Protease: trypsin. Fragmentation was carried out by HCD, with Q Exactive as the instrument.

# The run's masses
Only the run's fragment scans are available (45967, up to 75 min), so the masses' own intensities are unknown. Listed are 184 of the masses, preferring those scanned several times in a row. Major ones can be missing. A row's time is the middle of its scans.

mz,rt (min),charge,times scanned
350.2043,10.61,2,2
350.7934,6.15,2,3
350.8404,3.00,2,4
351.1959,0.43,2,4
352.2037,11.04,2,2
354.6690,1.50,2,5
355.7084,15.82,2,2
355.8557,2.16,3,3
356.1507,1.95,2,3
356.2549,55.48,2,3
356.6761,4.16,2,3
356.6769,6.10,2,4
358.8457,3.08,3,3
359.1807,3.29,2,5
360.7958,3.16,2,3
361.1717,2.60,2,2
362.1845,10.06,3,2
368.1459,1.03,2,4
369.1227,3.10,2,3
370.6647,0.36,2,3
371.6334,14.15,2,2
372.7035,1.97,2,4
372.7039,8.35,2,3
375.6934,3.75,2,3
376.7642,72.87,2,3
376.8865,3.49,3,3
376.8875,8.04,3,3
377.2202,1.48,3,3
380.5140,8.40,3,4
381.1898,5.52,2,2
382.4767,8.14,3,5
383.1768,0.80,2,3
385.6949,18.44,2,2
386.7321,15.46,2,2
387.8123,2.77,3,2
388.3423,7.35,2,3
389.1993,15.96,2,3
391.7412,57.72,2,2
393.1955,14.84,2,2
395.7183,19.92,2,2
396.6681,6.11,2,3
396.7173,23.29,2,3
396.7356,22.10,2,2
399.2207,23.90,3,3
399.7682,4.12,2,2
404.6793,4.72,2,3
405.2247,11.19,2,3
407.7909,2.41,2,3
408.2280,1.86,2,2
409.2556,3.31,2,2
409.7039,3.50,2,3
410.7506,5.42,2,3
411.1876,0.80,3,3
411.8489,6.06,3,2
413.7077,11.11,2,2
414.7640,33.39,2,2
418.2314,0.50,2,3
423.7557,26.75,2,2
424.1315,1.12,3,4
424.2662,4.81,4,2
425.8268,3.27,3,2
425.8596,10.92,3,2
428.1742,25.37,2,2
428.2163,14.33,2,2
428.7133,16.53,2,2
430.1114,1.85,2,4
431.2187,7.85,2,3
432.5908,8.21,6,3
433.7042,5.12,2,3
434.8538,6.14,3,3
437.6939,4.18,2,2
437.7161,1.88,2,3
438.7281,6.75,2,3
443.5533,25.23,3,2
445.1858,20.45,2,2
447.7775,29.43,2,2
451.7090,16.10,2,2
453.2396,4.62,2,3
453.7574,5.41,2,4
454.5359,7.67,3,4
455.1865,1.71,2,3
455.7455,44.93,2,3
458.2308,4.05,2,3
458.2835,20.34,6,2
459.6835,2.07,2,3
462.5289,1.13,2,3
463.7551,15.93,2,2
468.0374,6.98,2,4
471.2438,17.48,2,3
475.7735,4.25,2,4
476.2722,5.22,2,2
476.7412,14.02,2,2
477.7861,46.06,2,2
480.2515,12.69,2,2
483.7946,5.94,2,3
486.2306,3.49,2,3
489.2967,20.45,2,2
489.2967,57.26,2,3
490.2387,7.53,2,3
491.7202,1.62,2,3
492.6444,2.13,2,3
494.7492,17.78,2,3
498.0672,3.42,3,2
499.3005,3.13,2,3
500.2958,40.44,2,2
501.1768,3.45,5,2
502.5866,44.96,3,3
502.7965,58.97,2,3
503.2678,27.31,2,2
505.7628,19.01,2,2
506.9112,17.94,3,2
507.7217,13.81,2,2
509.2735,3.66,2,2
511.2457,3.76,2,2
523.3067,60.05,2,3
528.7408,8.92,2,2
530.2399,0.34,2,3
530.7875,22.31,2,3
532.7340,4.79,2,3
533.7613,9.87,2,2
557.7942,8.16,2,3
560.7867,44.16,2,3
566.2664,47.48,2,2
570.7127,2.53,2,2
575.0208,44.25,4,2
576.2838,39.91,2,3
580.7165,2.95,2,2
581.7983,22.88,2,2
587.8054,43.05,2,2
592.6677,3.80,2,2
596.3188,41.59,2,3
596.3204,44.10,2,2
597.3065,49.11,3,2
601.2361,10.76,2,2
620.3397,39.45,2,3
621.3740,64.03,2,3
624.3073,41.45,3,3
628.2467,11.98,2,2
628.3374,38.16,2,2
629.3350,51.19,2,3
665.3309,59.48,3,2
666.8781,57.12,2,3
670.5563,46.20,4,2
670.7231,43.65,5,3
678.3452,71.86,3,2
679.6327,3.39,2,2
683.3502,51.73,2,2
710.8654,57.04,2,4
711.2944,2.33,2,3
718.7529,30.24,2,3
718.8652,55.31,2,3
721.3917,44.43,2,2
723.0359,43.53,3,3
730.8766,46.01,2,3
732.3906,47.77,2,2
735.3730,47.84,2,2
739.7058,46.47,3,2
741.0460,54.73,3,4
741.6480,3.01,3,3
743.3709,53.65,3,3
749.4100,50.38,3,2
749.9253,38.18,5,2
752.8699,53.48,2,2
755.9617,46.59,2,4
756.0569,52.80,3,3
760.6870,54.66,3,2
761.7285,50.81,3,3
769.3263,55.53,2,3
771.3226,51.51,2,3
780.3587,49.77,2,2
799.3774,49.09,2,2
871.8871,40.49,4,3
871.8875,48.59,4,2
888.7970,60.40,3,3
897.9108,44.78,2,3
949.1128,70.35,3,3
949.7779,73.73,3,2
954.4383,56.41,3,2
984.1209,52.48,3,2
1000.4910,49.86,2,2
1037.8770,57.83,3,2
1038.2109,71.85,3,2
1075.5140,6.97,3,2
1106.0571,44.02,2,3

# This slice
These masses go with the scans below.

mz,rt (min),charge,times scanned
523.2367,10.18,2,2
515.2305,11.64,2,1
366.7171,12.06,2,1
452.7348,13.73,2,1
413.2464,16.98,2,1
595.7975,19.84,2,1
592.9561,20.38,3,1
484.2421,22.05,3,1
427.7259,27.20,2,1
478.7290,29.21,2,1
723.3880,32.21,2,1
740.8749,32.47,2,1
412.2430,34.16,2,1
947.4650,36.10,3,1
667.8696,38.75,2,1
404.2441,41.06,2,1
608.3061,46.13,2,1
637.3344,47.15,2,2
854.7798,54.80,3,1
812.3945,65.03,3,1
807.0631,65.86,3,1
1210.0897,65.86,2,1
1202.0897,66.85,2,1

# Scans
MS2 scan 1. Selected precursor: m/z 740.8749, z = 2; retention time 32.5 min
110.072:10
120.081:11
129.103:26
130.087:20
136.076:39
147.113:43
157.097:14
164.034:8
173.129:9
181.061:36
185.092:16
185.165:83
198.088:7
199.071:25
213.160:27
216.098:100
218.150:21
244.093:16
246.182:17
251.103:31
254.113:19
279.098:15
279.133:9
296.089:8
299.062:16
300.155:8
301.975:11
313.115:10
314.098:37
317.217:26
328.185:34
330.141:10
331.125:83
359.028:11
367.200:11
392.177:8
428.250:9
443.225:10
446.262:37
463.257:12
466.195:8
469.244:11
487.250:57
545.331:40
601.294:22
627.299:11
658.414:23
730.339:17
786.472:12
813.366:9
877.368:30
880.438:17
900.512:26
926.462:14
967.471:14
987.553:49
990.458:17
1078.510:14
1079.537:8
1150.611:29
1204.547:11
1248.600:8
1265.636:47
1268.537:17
Assigned peaks: 129.103 y1-H2O; 130.087 y1-NH3; 136.076 imm Y; 147.113 y1; 185.165 IV-CO internal; 198.088 b2-H2O; 199.071 b2-NH3; 213.160 IV internal; 216.098 b2; 244.093 QD internal; 246.182 y2; 251.103 YS internal; 279.098 DY internal; 300.155 VEA internal; 313.115 b3-H2O; 314.098 b3-NH3; 317.217 y3; 330.141 SNQ internal; 331.125 b3; 428.250 y4-H2O; 443.225 SNQI internal; 446.262 y4; 545.331 y5; 658.414 y6; 786.472 y7; 900.512 y8; 987.553 y9; 1150.611 y10; 1248.600 y11-NH3; 1265.636 y11
Best candidate: SQDYSNQIVEAVK [99%]

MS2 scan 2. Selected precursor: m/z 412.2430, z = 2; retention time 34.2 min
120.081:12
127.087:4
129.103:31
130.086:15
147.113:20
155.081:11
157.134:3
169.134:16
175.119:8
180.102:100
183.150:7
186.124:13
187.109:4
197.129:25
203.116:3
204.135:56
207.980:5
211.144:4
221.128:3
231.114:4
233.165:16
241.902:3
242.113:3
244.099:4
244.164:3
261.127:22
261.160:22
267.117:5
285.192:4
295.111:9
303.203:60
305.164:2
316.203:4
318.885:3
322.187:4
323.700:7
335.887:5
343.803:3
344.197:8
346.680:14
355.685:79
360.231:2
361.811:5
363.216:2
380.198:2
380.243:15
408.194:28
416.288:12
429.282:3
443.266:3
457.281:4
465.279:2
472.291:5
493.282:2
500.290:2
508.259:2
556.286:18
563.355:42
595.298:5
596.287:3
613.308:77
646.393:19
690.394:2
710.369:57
Assigned peaks: 120.081 imm F; 129.103 y1-H2O; 130.086 y1-NH3; 147.113 y1; 186.124 y2-H2O; 187.109 y2-NH3; 197.129 b2-CH4SO; 204.135 y2; 261.127 b2; 285.192 y3-H2O; 303.203 y3; 344.197 b3-CH4SO; 360.231 FIV internal; 380.198 a3; 380.243 precursor-CH4SO 2+; 408.194 b3; 416.288 y4; 457.281 b4-CH4SO; 563.355 y5; 646.393 y6-CH4SO
Best candidate: LM[Oxidation]FIVGK [99%]

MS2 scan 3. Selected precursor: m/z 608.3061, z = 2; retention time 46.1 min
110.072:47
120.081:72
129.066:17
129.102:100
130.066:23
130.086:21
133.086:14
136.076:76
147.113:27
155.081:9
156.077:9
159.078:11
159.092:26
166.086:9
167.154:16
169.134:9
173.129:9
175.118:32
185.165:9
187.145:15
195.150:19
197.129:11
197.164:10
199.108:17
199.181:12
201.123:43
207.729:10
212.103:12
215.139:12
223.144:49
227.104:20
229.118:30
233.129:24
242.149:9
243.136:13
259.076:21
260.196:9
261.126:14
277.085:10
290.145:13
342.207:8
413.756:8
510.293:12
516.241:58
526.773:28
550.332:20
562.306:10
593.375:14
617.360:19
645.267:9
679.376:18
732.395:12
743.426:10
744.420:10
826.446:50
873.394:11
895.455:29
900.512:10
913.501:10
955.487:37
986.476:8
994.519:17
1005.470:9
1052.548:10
Assigned peaks: 120.081 imm F; 136.076 imm Y; 175.118 y1; 233.129 a2; 261.126 b2; 526.773 y8 2+; 550.332 y4; 679.376 y5; 826.446 y6; 955.487 y7; 1052.548 y8
Best candidate: YPEFEYLVR [95%]

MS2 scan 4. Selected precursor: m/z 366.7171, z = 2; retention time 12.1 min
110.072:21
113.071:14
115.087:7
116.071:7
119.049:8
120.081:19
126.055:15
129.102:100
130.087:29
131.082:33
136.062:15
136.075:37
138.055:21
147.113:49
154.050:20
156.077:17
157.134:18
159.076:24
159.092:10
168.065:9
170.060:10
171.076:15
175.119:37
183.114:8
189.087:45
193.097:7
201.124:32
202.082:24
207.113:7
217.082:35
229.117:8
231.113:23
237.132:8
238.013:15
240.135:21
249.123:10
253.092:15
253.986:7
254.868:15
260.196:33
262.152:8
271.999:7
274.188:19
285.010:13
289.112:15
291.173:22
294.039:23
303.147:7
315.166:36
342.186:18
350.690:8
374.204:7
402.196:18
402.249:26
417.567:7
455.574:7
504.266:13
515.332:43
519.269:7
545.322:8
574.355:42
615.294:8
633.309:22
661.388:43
Assigned peaks: 129.102 y1-H2O; 130.087 y1-NH3; 131.082 a2; 147.113 y1; 159.076 b2; 260.196 y2; 574.355 y5; 661.388 y6
Best candidate: ASSNLIK [85%]

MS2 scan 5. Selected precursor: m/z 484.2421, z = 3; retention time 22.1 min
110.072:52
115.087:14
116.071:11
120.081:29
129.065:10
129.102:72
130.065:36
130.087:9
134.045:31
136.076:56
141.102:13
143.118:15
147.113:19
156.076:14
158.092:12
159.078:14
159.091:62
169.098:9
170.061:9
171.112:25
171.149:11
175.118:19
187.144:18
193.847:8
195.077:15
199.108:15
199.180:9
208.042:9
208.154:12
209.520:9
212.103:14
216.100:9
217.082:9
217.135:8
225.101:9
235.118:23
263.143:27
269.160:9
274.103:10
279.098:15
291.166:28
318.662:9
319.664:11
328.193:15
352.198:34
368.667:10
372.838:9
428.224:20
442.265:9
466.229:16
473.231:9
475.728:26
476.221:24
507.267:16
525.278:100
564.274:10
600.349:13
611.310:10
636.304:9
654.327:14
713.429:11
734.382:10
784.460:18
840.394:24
Assigned peaks: 110.072 imm H; 129.102 y1-H2O; 130.087 y1-NH3; 143.118 GL-CO internal; 147.113 y1; 159.078 TG internal; 159.091 imm W; 171.112 GL internal; 195.077 b2-NH3; 199.108 PT internal; 212.103 b2; 235.118 PH internal; 263.143 y5 2+; 291.166 y3; 318.662 y6-H2O 2+; 428.224 y4; 466.229 b5-NH3; 475.728 y8-H2O 2+; 476.221 y8-NH3 2+; 507.267 y5-H2O; 525.278 y5; 611.310 b6; 636.304 y6-H2O; 840.394 y7
Best candidate: NPTGLQWEPHSGK [98%]

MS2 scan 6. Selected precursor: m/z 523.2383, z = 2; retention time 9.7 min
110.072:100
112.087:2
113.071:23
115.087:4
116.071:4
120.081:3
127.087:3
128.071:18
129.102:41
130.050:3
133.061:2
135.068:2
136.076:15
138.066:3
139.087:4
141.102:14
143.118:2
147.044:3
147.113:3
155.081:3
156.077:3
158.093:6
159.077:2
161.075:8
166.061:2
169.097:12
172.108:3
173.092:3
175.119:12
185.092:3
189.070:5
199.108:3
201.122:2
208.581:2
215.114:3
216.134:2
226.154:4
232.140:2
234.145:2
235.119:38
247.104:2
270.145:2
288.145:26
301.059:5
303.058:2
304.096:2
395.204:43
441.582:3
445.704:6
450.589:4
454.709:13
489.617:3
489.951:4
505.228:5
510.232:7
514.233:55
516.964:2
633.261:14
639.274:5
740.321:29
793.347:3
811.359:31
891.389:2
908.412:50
Assigned peaks: 110.072 imm H; 112.087 imm R-NH3; 136.076 imm Y; 141.102 PA-CO internal; 155.081 AT-H2O internal; 158.093 y1-NH3; 169.097 PA internal; 173.092 AT internal; 175.119 y1; 215.114 y2-NH3; 232.140 y2; 235.119 b2; 247.104 y4-NH3 2+; 270.145 PAT internal; 288.145 b3-H2O; 395.204 y3; 445.704 y8-H2O 2+; 454.709 y8 2+; 510.232 y4; 514.233 precursor-H2O 2+; 633.261 b6-H2O; 639.274 y5; 740.321 y6; 793.347 y7-H2O; 811.359 y7; 891.389 y8-NH3; 908.412 y8
Best candidate: HPATEDYGR [99%]

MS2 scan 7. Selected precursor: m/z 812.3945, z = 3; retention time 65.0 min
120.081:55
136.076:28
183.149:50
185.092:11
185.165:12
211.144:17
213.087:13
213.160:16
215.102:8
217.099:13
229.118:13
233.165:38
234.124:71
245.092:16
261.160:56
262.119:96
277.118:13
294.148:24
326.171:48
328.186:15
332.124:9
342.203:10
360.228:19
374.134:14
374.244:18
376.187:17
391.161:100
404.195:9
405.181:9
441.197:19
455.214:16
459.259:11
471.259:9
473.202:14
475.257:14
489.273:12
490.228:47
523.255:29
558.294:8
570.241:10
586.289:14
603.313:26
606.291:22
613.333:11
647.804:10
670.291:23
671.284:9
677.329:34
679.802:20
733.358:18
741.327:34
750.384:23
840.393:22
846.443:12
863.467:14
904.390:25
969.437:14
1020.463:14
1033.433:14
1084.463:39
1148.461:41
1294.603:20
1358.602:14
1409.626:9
Assigned peaks: 120.081 imm F; 136.076 imm Y; 183.149 PI-CO internal; 185.092 DP-CO internal; 185.165 VL-CO internal; 211.144 PI internal; 213.087 DP internal; 213.160 VL internal; 215.102 VD internal; 229.118 EV internal; 233.165 LF-CO internal; 234.124 a2; 245.092 b2-NH3; 261.160 LF internal; 262.119 b2; 277.118 FE internal; 294.148 y2; 326.171 DPI internal; 328.186 LVD internal; 342.203 EVL internal; 360.228 VLF internal; 374.134 b3-NH3; 374.244 LFL internal; 376.187 FEV internal; 391.161 b3; 404.195 y3-H2O; 405.181 y3-NH3; 441.197 DPID internal; 455.214 PIDE internal; 459.259 y4-CH4SO; 473.202 b4-NH3; 475.257 FLVD internal; 489.273 FEVL internal; 490.228 b4; 523.255 y4; 586.289 b5-NH3; 603.313 b5; 606.291 y5-CH4SO; 647.804 y11-CH4SO 2+; 670.291 y5; 671.284 y11-NH3 2+; 677.329 y6-CH4SO; 679.802 y11 2+; 733.358 b6-NH3; 741.327 y6; 750.384 b6; 840.393 y7-CH4SO; 846.443 b7-NH3; 863.467 b7; 904.390 y7; 969.437 y8-CH4SO; 1033.433 y8; 1084.463 y9-CH4SO; 1148.461 y9; 1294.603 y11-CH4SO; 1358.602 y11; 1409.626 y12-CH4SO
Best candidate: NFEVLFLVDPIDEYAM[Oxidation]TQM[Oxidation]K [99%]

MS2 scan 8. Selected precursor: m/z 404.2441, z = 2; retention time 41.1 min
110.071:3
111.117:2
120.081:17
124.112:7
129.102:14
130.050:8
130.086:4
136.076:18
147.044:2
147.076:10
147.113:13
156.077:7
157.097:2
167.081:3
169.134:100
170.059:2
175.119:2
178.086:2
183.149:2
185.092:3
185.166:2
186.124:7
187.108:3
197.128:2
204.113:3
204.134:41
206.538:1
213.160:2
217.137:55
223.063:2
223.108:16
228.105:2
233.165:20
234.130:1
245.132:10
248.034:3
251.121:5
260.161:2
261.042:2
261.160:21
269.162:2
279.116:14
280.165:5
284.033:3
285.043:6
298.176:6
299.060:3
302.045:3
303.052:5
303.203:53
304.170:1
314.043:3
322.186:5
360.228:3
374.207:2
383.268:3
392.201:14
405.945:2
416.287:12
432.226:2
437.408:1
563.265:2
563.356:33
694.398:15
Against scan 2, this peptide measures about 16.00 Da lighter. Shared peaks include scan 2's y1, y2, y3, y4 and y5. Moved by the same mass: that scan's b2 to 245.132, b3 to 392.201.
Assigned peaks: 120.081 imm F; 129.102 y1-H2O; 130.086 y1-NH3; 147.113 y1; 157.097 VG internal; 185.166 IV-CO internal; 186.124 y2-H2O; 187.108 y2-NH3; 204.134 y2; 213.160 IV internal; 217.137 a2; 233.165 FI-CO internal; 245.132 b2; 251.121 MF-CO internal; 261.160 FI internal; 279.116 MF internal; 303.203 y3; 360.228 FIV internal; 392.201 b3; 416.287 y4; 563.356 y5; 694.398 y6
Best candidate: LMFIVGK [99%]

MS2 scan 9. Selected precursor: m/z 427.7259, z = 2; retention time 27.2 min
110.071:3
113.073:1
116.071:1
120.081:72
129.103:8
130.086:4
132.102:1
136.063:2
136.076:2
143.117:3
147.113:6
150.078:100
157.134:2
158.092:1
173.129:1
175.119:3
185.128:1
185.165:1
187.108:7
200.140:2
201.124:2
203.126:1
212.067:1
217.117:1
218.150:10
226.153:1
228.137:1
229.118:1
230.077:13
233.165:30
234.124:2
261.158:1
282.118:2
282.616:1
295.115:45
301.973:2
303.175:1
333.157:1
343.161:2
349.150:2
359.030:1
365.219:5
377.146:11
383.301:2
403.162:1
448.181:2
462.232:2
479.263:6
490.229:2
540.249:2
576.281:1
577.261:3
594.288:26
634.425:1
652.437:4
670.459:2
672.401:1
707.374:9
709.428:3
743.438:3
Assigned peaks: 120.081 imm F; 129.103 y1-H2O; 130.086 y1-NH3; 147.113 y1; 200.140 y2-H2O; 201.124 y2-NH3; 218.150 y2; 229.118 ID internal; 230.077 DN internal; 233.165 a2; 261.158 b2; 333.157 NFA internal; 343.161 IDN internal; 365.219 y3; 377.146 DNF internal; 448.181 DNFA internal; 462.232 y4-NH3; 479.263 y4; 490.229 b4; 576.281 y5-H2O; 577.261 y5-NH3; 594.288 y5; 707.374 y6
Best candidate: FIDNFAK [99%]

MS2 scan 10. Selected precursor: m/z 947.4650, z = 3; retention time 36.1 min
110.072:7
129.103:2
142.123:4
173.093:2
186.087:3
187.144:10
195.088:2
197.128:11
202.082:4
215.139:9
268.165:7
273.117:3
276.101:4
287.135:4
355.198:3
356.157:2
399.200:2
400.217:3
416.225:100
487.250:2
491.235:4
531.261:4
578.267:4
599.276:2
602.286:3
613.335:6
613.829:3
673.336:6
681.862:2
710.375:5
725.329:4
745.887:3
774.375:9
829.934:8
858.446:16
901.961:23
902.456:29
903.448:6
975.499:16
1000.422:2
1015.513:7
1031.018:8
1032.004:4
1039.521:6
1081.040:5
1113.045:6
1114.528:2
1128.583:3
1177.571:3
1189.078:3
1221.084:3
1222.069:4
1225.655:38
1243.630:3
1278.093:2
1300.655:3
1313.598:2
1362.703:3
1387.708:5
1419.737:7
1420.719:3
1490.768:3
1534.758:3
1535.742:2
Assigned peaks: 110.072 imm H; 173.093 TA internal; 186.087 AN internal; 187.144 a2; 195.088 GH internal; 197.128 b2-H2O; 202.082 NS internal; 215.139 b2; 268.165 b3-H2O; 273.117 ANS internal; 276.101 M[Oxidation]Q internal; 287.135 TAN internal; 399.200 y4-NH3; 400.217 b4; 416.225 y4; 487.250 b5; 531.261 y5; 599.276 b6-NH3; 602.286 y6; 613.335 y12 2+; 673.336 y7; 681.862 y13 2+; 710.375 y14 2+; 745.887 y15 2+; 774.375 y8; 829.934 y17 2+; 858.446 y18 2+; 901.961 y19 2+; 902.456 y19 2+ isotope; 975.499 y20 2+; 1015.513 y10; 1031.018 y21-NH3 2+; 1039.521 y21 2+; 1081.040 y22-CH4SO 2+; 1113.045 y22 2+; 1128.583 y11; 1177.571 y23 2+; 1189.078 y24-CH4SO 2+; 1221.084 y24 2+; 1225.655 y12; 1278.093 y25 2+; 1313.598 y26 2+; 1362.703 y13; 1419.737 y14; 1490.768 y15
Best candidate: ITANSEM[Oxidation]QFSGPAAGHPLLQTAADPSGR [95%]

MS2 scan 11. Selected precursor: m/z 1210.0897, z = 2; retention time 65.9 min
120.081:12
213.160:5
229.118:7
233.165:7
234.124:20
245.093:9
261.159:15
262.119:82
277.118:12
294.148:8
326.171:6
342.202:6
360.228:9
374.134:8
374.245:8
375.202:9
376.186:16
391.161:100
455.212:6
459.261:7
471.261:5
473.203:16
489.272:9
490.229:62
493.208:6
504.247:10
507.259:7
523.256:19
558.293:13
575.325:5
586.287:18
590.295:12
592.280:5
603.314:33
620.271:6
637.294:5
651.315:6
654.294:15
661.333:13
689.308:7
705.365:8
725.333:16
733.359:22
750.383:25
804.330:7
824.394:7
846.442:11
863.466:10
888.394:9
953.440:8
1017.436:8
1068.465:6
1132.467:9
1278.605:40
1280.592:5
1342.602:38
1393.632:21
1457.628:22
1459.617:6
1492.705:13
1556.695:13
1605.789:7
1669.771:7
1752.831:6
Against scan 7, the neutral mass is about 16.00 Da lighter. The peaks in common include scan 7's b2, b3, b4, b5, b6, b7, y2 and y4. Moved by the same mass: that scan's y5 to 654.294, y6 to 725.333, y7 to 888.394, y8 to 1017.436, y9 to 1132.467.
Assigned peaks: 120.081 imm F; 213.160 VL internal; 229.118 EV internal; 233.165 LF-CO internal; 234.124 a2; 245.093 b2-NH3; 261.159 LF internal; 262.119 b2; 277.118 y2-NH3; 294.148 y2; 326.171 DPI internal; 342.202 EVL internal; 360.228 VLF internal; 374.134 b3-NH3; 374.245 LFL internal; 376.186 FEV internal; 391.161 b3; 455.212 PIDE internal; 473.203 b4-NH3; 489.272 FEVL internal; 490.229 b4; 523.256 y4; 586.287 b5-NH3; 590.295 y5-CH4SO; 603.314 b5; 654.294 y5; 661.333 y6-CH4SO; 725.333 y6; 733.359 b6-NH3; 750.383 b6; 824.394 y7-CH4SO; 846.442 b7-NH3; 863.466 b7; 888.394 y7; 953.440 y8-CH4SO; 1017.436 y8; 1068.465 y9-CH4SO; 1132.467 y9; 1278.605 y11-CH4SO; 1342.602 y11; 1393.632 y12-CH4SO; 1457.628 y12; 1492.705 y13-CH4SO; 1556.695 y13; 1605.789 y14-CH4SO; 1669.771 y14
Best candidate: NFEVLFLVDPIDEYAMTQM[Oxidation]K [98%]

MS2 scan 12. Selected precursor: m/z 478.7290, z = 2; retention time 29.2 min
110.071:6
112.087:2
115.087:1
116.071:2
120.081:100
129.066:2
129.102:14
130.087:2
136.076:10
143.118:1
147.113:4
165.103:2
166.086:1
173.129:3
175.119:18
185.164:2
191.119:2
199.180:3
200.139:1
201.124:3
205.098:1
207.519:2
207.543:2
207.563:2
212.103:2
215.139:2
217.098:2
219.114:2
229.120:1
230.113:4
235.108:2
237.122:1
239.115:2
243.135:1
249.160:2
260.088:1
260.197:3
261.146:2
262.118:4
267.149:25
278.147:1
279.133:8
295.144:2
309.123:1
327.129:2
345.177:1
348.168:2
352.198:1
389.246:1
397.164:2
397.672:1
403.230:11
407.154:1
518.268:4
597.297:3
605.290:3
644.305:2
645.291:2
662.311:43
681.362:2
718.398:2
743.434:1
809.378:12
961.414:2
Assigned peaks: 112.087 imm R-NH3; 120.081 imm F; 175.119 y1; 201.124 DI-CO internal; 205.098 FG internal; 229.120 DI internal; 260.088 GSD internal; 267.149 a2; 295.144 b2; 403.230 y3; 407.154 FGSD internal; 605.290 y5; 644.305 y6-H2O; 645.291 y6-NH3; 662.311 y6; 809.378 y7
Best candidate: FFGSDIDR [95%]

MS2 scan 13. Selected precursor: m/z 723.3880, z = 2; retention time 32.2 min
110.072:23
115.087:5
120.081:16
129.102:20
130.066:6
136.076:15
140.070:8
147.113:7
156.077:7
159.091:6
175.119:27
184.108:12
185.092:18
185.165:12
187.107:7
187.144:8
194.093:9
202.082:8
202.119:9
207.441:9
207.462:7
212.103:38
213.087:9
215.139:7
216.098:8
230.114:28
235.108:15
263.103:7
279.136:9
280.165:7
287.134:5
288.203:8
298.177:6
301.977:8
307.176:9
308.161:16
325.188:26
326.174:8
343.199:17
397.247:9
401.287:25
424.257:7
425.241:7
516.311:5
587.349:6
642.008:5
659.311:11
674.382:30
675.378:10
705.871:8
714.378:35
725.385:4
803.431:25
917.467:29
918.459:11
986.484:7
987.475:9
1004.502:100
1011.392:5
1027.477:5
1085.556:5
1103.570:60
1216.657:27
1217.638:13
Assigned peaks: 175.119 y1; 187.107 VS internal; 187.144 TI-CO internal; 202.082 SN internal; 202.119 a2; 212.103 b2-H2O; 213.087 b2-NH3; 215.139 TI internal; 230.114 b2; 288.203 y2; 325.188 b3-H2O; 326.174 b3-NH3; 343.199 b3; 401.287 y3; 424.257 b4-H2O; 425.241 b4-NH3; 516.311 y4; 587.349 y5; 674.382 y6; 714.378 precursor-H2O 2+; 803.431 y7; 917.467 y8; 986.484 y9-H2O; 987.475 y9-NH3; 1004.502 y9; 1027.477 b10-H2O; 1085.556 y10-H2O; 1103.570 y10; 1216.657 y11
Best candidate: QTIVSNESADIIR [99%]

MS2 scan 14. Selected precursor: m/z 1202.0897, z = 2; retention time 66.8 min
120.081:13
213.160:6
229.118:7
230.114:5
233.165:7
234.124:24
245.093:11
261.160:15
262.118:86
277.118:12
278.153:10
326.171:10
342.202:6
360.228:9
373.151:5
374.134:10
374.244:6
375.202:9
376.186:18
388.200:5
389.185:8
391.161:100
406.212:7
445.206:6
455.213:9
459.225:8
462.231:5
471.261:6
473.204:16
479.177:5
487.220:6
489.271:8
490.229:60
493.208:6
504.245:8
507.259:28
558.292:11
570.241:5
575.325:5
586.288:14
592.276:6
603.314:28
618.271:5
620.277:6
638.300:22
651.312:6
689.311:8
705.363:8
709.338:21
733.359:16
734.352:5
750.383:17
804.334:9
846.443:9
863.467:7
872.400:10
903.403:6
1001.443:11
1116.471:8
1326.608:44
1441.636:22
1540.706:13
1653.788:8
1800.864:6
Relative to scan 11, this peptide measures about 16.00 Da lighter. The peaks in common include scan 11's b2, b3, b4, b5, b6 and b7. Shifted by that mass: scan 11's y2 to 278.153, y4 to 507.259, y5 to 638.300, y6 to 709.338, y7 to 872.400.
Assigned peaks: 120.081 imm F; 213.160 VL internal; 229.118 EV internal; 230.114 TQ internal; 233.165 LF-CO internal; 234.124 a2; 245.093 b2-NH3; 261.160 LF internal; 262.118 b2; 277.118 FE internal; 278.153 y2; 326.171 DPI internal; 342.202 EVL internal; 360.228 VLF internal; 373.151 b3-H2O; 374.134 b3-NH3; 374.244 LFL internal; 376.186 FEV internal; 388.200 y3-H2O; 389.185 y3-NH3; 391.161 b3; 406.212 y3; 455.213 PIDE internal; 473.204 b4-NH3; 479.177 DEYA internal; 489.271 FEVL internal; 490.229 b4; 507.259 y4; 586.288 b5-NH3; 603.314 b5; 638.300 y5; 689.311 PIDEYA internal; 709.338 y6; 733.359 b6-NH3; 750.383 b6; 846.443 b7-NH3; 863.467 b7; 872.400 y7; 1001.443 y8; 1116.471 y9; 1326.608 y11; 1441.636 y12; 1540.706 y13; 1653.788 y14; 1800.864 y15
Best candidate: NFEVLFLVDPIDEYAMTQMK [99%]

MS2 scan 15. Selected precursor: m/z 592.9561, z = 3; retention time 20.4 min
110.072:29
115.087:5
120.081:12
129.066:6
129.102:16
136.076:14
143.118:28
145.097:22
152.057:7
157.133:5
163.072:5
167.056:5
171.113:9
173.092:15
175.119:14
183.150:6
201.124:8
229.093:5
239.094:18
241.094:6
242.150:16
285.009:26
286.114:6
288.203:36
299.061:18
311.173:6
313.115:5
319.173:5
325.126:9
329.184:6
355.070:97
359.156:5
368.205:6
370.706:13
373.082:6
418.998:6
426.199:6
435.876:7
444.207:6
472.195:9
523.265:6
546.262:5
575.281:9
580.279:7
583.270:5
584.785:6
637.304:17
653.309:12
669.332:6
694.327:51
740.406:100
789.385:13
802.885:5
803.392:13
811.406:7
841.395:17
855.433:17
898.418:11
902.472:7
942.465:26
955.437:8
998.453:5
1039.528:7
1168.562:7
Assigned peaks: 110.072 imm H; 145.097 a2; 173.092 b2; 175.119 y1; 288.203 y2; 359.156 b4; 584.785 y10 2+; 653.309 y11 2+; 669.332 y5; 802.885 y14 2+; 998.453 y8; 1168.562 y10
Best candidate: TAEGIHGLAEEHEDIR [99%]

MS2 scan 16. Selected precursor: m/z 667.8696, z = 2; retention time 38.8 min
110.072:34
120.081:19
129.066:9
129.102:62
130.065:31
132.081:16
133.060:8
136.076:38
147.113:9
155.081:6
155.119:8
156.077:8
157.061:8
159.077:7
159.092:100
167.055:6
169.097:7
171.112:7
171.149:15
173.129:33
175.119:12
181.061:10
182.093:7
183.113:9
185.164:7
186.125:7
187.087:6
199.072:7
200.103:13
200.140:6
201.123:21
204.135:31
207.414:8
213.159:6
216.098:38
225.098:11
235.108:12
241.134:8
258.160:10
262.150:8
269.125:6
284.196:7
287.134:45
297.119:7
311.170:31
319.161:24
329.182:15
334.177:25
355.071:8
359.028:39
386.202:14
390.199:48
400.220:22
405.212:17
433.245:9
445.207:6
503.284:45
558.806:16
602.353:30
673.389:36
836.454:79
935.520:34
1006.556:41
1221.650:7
Assigned peaks: 129.102 y1-H2O; 136.076 imm Y; 147.113 y1; 171.112 AV internal; 173.129 a2; 183.113 b2-H2O; 185.164 VI-CO internal; 186.125 y2-H2O; 200.103 QA internal; 201.123 b2; 204.135 y2; 213.159 VI internal; 216.098 SQ internal; 235.108 YA internal; 269.125 SQA-H2O internal; 284.196 AVI internal; 287.134 SQA internal; 311.170 b3-H2O; 319.161 y3; 329.182 b3; 334.177 AVY internal; 386.202 SQAV internal; 390.199 y4; 400.220 b4; 405.212 AVYA internal; 433.245 VYAV internal; 503.284 y5; 558.806 y11-H2O 2+; 602.353 y6; 673.389 y7; 836.454 y8; 935.520 y9; 1006.556 y10; 1221.650 y12
Best candidate: ISQAVYAVIADGK [99%]

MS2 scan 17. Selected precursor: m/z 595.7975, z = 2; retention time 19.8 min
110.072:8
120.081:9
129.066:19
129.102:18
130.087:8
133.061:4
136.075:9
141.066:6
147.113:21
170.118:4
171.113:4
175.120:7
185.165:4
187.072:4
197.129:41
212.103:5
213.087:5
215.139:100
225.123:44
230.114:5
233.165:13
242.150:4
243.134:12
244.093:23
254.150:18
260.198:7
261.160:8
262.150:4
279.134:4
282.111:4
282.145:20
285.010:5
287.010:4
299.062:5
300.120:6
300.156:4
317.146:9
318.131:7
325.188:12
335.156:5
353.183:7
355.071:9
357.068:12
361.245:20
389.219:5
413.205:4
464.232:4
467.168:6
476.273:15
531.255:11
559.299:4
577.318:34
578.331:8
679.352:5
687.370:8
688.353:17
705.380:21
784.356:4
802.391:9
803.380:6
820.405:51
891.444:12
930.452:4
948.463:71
Assigned peaks: 129.066 GA internal; 129.102 y1-H2O; 130.087 y1-NH3; 147.113 y1; 171.113 LG internal; 187.072 AD internal; 212.103 QT-H2O internal; 215.139 a2; 225.123 b2-H2O; 230.114 QT internal; 242.150 LGA internal; 243.134 b2; 244.093 DQ internal; 260.198 y2; 282.145 b3-H2O; 300.120 TDT-H2O internal; 300.156 b3; 318.131 TDT internal; 353.183 b4-H2O; 361.245 y3; 476.273 y4; 577.318 y5; 687.370 y6-H2O; 688.353 y6-NH3; 705.380 y6; 802.391 y7-H2O; 803.380 y7-NH3; 820.405 y7; 891.444 y8; 930.452 y9-H2O; 948.463 y9
Best candidate: ELGADQTDTLK [99%]

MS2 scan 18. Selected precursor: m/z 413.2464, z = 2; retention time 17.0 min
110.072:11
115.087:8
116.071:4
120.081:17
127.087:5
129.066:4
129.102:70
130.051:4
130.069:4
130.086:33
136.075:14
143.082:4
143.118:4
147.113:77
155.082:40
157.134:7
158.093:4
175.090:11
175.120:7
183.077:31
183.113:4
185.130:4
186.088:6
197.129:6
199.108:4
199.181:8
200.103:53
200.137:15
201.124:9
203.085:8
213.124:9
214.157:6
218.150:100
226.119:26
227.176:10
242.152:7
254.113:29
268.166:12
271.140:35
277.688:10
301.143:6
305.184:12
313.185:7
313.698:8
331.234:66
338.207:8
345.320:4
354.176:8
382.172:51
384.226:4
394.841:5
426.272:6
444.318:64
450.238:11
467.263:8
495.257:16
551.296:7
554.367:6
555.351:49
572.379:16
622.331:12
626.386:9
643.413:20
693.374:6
Assigned peaks: 115.087 AA-CO internal; 129.102 y1-H2O; 130.086 y1-NH3; 143.082 AA internal; 147.113 y1; 155.082 a2; 157.134 LA-CO internal; 183.077 b2; 185.130 LA internal; 200.103 AQ internal; 214.157 QL-CO internal; 226.119 a3; 242.152 QL internal; 254.113 b3; 271.140 AAQ internal; 313.185 AQL internal; 313.698 y6-NH3 2+; 331.234 y3; 354.176 a4; 382.172 b4; 384.226 AAQL internal; 426.272 QLAL internal; 444.318 y4; 467.263 a5; 495.257 b5; 555.351 y5-NH3; 572.379 y5; 626.386 y6-NH3; 643.413 y6
Best candidate: [Gln->pyro-Glu]-QAAQLALK [25%] / [Gln->pyro-Glu]-QAQALALK [5%] / [Gln->pyro-Glu]-QAQALAIK [5%]

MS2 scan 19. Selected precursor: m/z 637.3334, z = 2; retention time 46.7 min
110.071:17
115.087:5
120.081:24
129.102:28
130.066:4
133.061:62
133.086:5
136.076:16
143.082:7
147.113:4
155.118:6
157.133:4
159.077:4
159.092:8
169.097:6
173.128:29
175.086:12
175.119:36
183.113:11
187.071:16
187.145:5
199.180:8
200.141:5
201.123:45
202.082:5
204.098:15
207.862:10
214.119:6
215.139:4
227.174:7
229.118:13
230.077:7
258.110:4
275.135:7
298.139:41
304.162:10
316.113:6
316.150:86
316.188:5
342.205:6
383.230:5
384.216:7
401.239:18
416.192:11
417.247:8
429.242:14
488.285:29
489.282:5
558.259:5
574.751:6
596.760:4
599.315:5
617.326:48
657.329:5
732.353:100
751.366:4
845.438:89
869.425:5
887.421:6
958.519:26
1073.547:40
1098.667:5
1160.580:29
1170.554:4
Assigned peaks: 173.128 a2; 175.119 y1; 183.113 b2-H2O; 199.180 LL-CO internal; 201.123 b2; 227.174 LL internal; 229.118 DL internal; 298.139 b3-H2O; 304.162 y2; 316.113 DEA internal; 316.150 b3; 342.205 DLL internal; 417.247 y3; 488.285 y4; 599.315 y5-H2O; 617.326 y5; 732.353 y6; 845.438 y7; 958.519 y8; 1073.547 y9; 1160.580 y10
Best candidate: LSDLLDEAIER [99%]

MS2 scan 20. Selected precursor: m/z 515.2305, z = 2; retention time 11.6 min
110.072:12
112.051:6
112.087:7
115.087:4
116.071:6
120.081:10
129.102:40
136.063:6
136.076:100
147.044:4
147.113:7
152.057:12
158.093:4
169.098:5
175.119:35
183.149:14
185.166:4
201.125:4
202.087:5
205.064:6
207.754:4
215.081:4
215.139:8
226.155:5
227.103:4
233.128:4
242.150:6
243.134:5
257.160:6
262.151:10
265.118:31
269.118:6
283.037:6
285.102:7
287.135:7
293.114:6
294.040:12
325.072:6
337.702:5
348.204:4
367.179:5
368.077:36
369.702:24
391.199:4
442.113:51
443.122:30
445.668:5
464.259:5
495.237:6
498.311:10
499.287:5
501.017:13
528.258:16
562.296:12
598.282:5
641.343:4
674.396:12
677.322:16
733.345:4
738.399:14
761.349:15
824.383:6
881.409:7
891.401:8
Assigned peaks: 112.087 imm R-NH3; 120.081 imm F; 158.093 y1-NH3; 175.119 y1; 205.064 b2; 562.296 y5; 677.322 y6; 824.383 y7; 881.409 y8
Best candidate: M[Oxidation]GFDSQTAR isolated at M+1 [85%]

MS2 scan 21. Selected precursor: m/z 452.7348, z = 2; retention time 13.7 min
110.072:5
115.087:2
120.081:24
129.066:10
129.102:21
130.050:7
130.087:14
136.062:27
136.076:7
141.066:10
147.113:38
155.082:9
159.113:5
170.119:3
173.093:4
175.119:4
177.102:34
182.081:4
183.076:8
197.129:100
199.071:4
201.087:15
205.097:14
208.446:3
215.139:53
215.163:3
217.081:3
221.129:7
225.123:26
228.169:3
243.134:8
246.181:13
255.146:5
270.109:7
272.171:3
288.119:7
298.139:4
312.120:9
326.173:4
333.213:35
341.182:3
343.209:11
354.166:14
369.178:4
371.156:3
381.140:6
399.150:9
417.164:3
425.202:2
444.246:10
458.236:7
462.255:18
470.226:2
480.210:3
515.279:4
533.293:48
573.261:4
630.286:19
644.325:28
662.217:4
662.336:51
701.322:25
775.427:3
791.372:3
Assigned peaks: 129.102 y1-H2O; 130.087 y1-NH3; 147.113 y1; 173.093 EA-CO internal; 183.076 EA-H2O internal; 199.071 ES-H2O internal; 201.087 EA internal; 215.139 a2; 217.081 ES internal; 225.123 b2-H2O; 228.169 y2-H2O; 243.134 b2; 246.181 y2; 270.109 AES-H2O internal; 288.119 AES internal; 333.213 y3; 354.166 b3-H2O; 417.164 EAES internal; 425.202 b4-H2O; 444.246 y4-H2O; 462.255 y4; 515.279 y5-H2O; 533.293 y5; 644.325 y6-H2O; 662.336 y6; 775.427 y7
Best candidate: ELEAESVK [99%]

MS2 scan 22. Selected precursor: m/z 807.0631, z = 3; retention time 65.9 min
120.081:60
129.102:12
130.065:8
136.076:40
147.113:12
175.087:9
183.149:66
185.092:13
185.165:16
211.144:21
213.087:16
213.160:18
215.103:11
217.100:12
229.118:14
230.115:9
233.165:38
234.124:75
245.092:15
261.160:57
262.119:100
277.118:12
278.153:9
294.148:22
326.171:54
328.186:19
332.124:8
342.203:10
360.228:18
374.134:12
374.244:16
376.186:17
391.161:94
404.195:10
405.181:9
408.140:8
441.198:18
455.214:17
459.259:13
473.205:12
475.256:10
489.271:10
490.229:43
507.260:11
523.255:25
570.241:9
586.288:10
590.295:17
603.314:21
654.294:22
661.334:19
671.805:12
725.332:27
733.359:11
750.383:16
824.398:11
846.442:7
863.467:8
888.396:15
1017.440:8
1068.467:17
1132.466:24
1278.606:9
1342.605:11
The same neutral mass as scan 11, at another charge and at about the same time. The peaks in common include scan 11's y2, y4, y5, y6, y7, y8, y9 and y11.
Assigned peaks: 120.081 imm F; 129.102 y1-H2O; 136.076 imm Y; 147.113 y1; 183.149 PI-CO internal; 185.092 DP-CO internal; 185.165 VL-CO internal; 211.144 PI internal; 213.087 DP internal; 213.160 VL internal; 215.103 VD internal; 229.118 EV internal; 230.115 TQ internal; 233.165 LF-CO internal; 234.124 a2; 245.092 b2-NH3; 261.160 LF internal; 262.119 b2; 277.118 FE internal; 294.148 y2; 326.171 DPI internal; 328.186 LVD internal; 342.203 EVL internal; 360.228 VLF internal; 374.134 b3-NH3; 374.244 LFL internal; 376.186 FEV internal; 391.161 b3; 404.195 y3-H2O; 405.181 y3-NH3; 408.140 DEY internal; 441.198 DPID internal; 455.214 PIDE internal; 459.259 y4-CH4SO; 473.205 b4-NH3; 475.256 FLVD internal; 489.271 FEVL internal; 490.229 b4; 523.255 y4; 586.288 b5-NH3; 590.295 y5-CH4SO; 603.314 b5; 654.294 y5; 661.334 y6-CH4SO; 671.805 y11 2+; 725.332 y6; 733.359 b6-NH3; 750.383 b6; 824.398 y7-CH4SO; 846.442 b7-NH3; 863.467 b7; 888.396 y7; 1017.440 y8; 1068.467 y9-CH4SO; 1132.466 y9; 1278.606 y11-CH4SO; 1342.605 y11
Best candidate: NFEVLFLVDPIDEYAMTQM[Oxidation]K [98%]

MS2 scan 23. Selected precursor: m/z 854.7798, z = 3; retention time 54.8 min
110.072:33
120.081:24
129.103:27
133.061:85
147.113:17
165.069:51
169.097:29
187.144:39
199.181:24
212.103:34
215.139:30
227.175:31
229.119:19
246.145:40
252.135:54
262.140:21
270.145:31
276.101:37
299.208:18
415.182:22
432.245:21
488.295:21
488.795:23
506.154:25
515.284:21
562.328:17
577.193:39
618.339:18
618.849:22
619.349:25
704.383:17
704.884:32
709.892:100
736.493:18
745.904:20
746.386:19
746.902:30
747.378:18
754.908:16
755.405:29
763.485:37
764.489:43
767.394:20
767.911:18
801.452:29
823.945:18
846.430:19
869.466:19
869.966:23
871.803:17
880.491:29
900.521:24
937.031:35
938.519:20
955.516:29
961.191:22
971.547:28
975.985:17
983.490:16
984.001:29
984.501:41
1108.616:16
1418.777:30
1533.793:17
Assigned peaks: 110.072 imm H; 129.103 y1-H2O; 147.113 y1; 212.103 b2-CH4SO; 262.140 y2; 276.101 b2; 415.182 DDAI internal; 432.245 y4; 506.154 b4; 577.193 b5; 618.339 PVNHAV internal; 709.892 y13 2+; 767.394 y14 2+; 801.452 y7; 823.945 y15 2+; 880.491 y16 2+; 900.521 y8; 937.031 y17 2+; 971.547 y9; 1108.616 y10; 1418.777 y13; 1533.793 y14
Best candidate: M[Oxidation]QDDAIIILDPVNHAVIQQGLDK [99%]

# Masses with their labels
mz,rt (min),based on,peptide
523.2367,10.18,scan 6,HPATEDYGR
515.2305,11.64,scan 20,M[Oxidation]GFDSQTAR isolated at M+1
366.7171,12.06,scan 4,ASSNLIK
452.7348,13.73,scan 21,ELEAESVK
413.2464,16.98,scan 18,[Gln->pyro-Glu]-QAAQLALK (only a guess)
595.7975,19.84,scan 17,ELGADQTDTLK
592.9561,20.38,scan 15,TAEGIHGLAEEHEDIR
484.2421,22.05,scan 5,NPTGLQWEPHSGK
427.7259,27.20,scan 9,FIDNFAK
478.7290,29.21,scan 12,FFGSDIDR
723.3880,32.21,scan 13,QTIVSNESADIIR
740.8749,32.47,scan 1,SQDYSNQIVEAVK
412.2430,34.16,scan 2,LM[Oxidation]FIVGK
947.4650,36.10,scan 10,ITANSEM[Oxidation]QFSGPAAGHPLLQTAADPSGR
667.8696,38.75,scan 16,ISQAVYAVIADGK
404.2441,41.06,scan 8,LMFIVGK
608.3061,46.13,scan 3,YPEFEYLVR
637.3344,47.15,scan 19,LSDLLDEAIER
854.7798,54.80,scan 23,M[Oxidation]QDDAIIILDPVNHAVIQQGLDK
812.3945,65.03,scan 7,NFEVLFLVDPIDEYAM[Oxidation]TQM[Oxidation]K
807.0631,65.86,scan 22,NFEVLFLVDPIDEYAMTQM[Oxidation]K
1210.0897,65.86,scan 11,NFEVLFLVDPIDEYAMTQM[Oxidation]K
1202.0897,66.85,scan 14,NFEVLFLVDPIDEYAMTQMK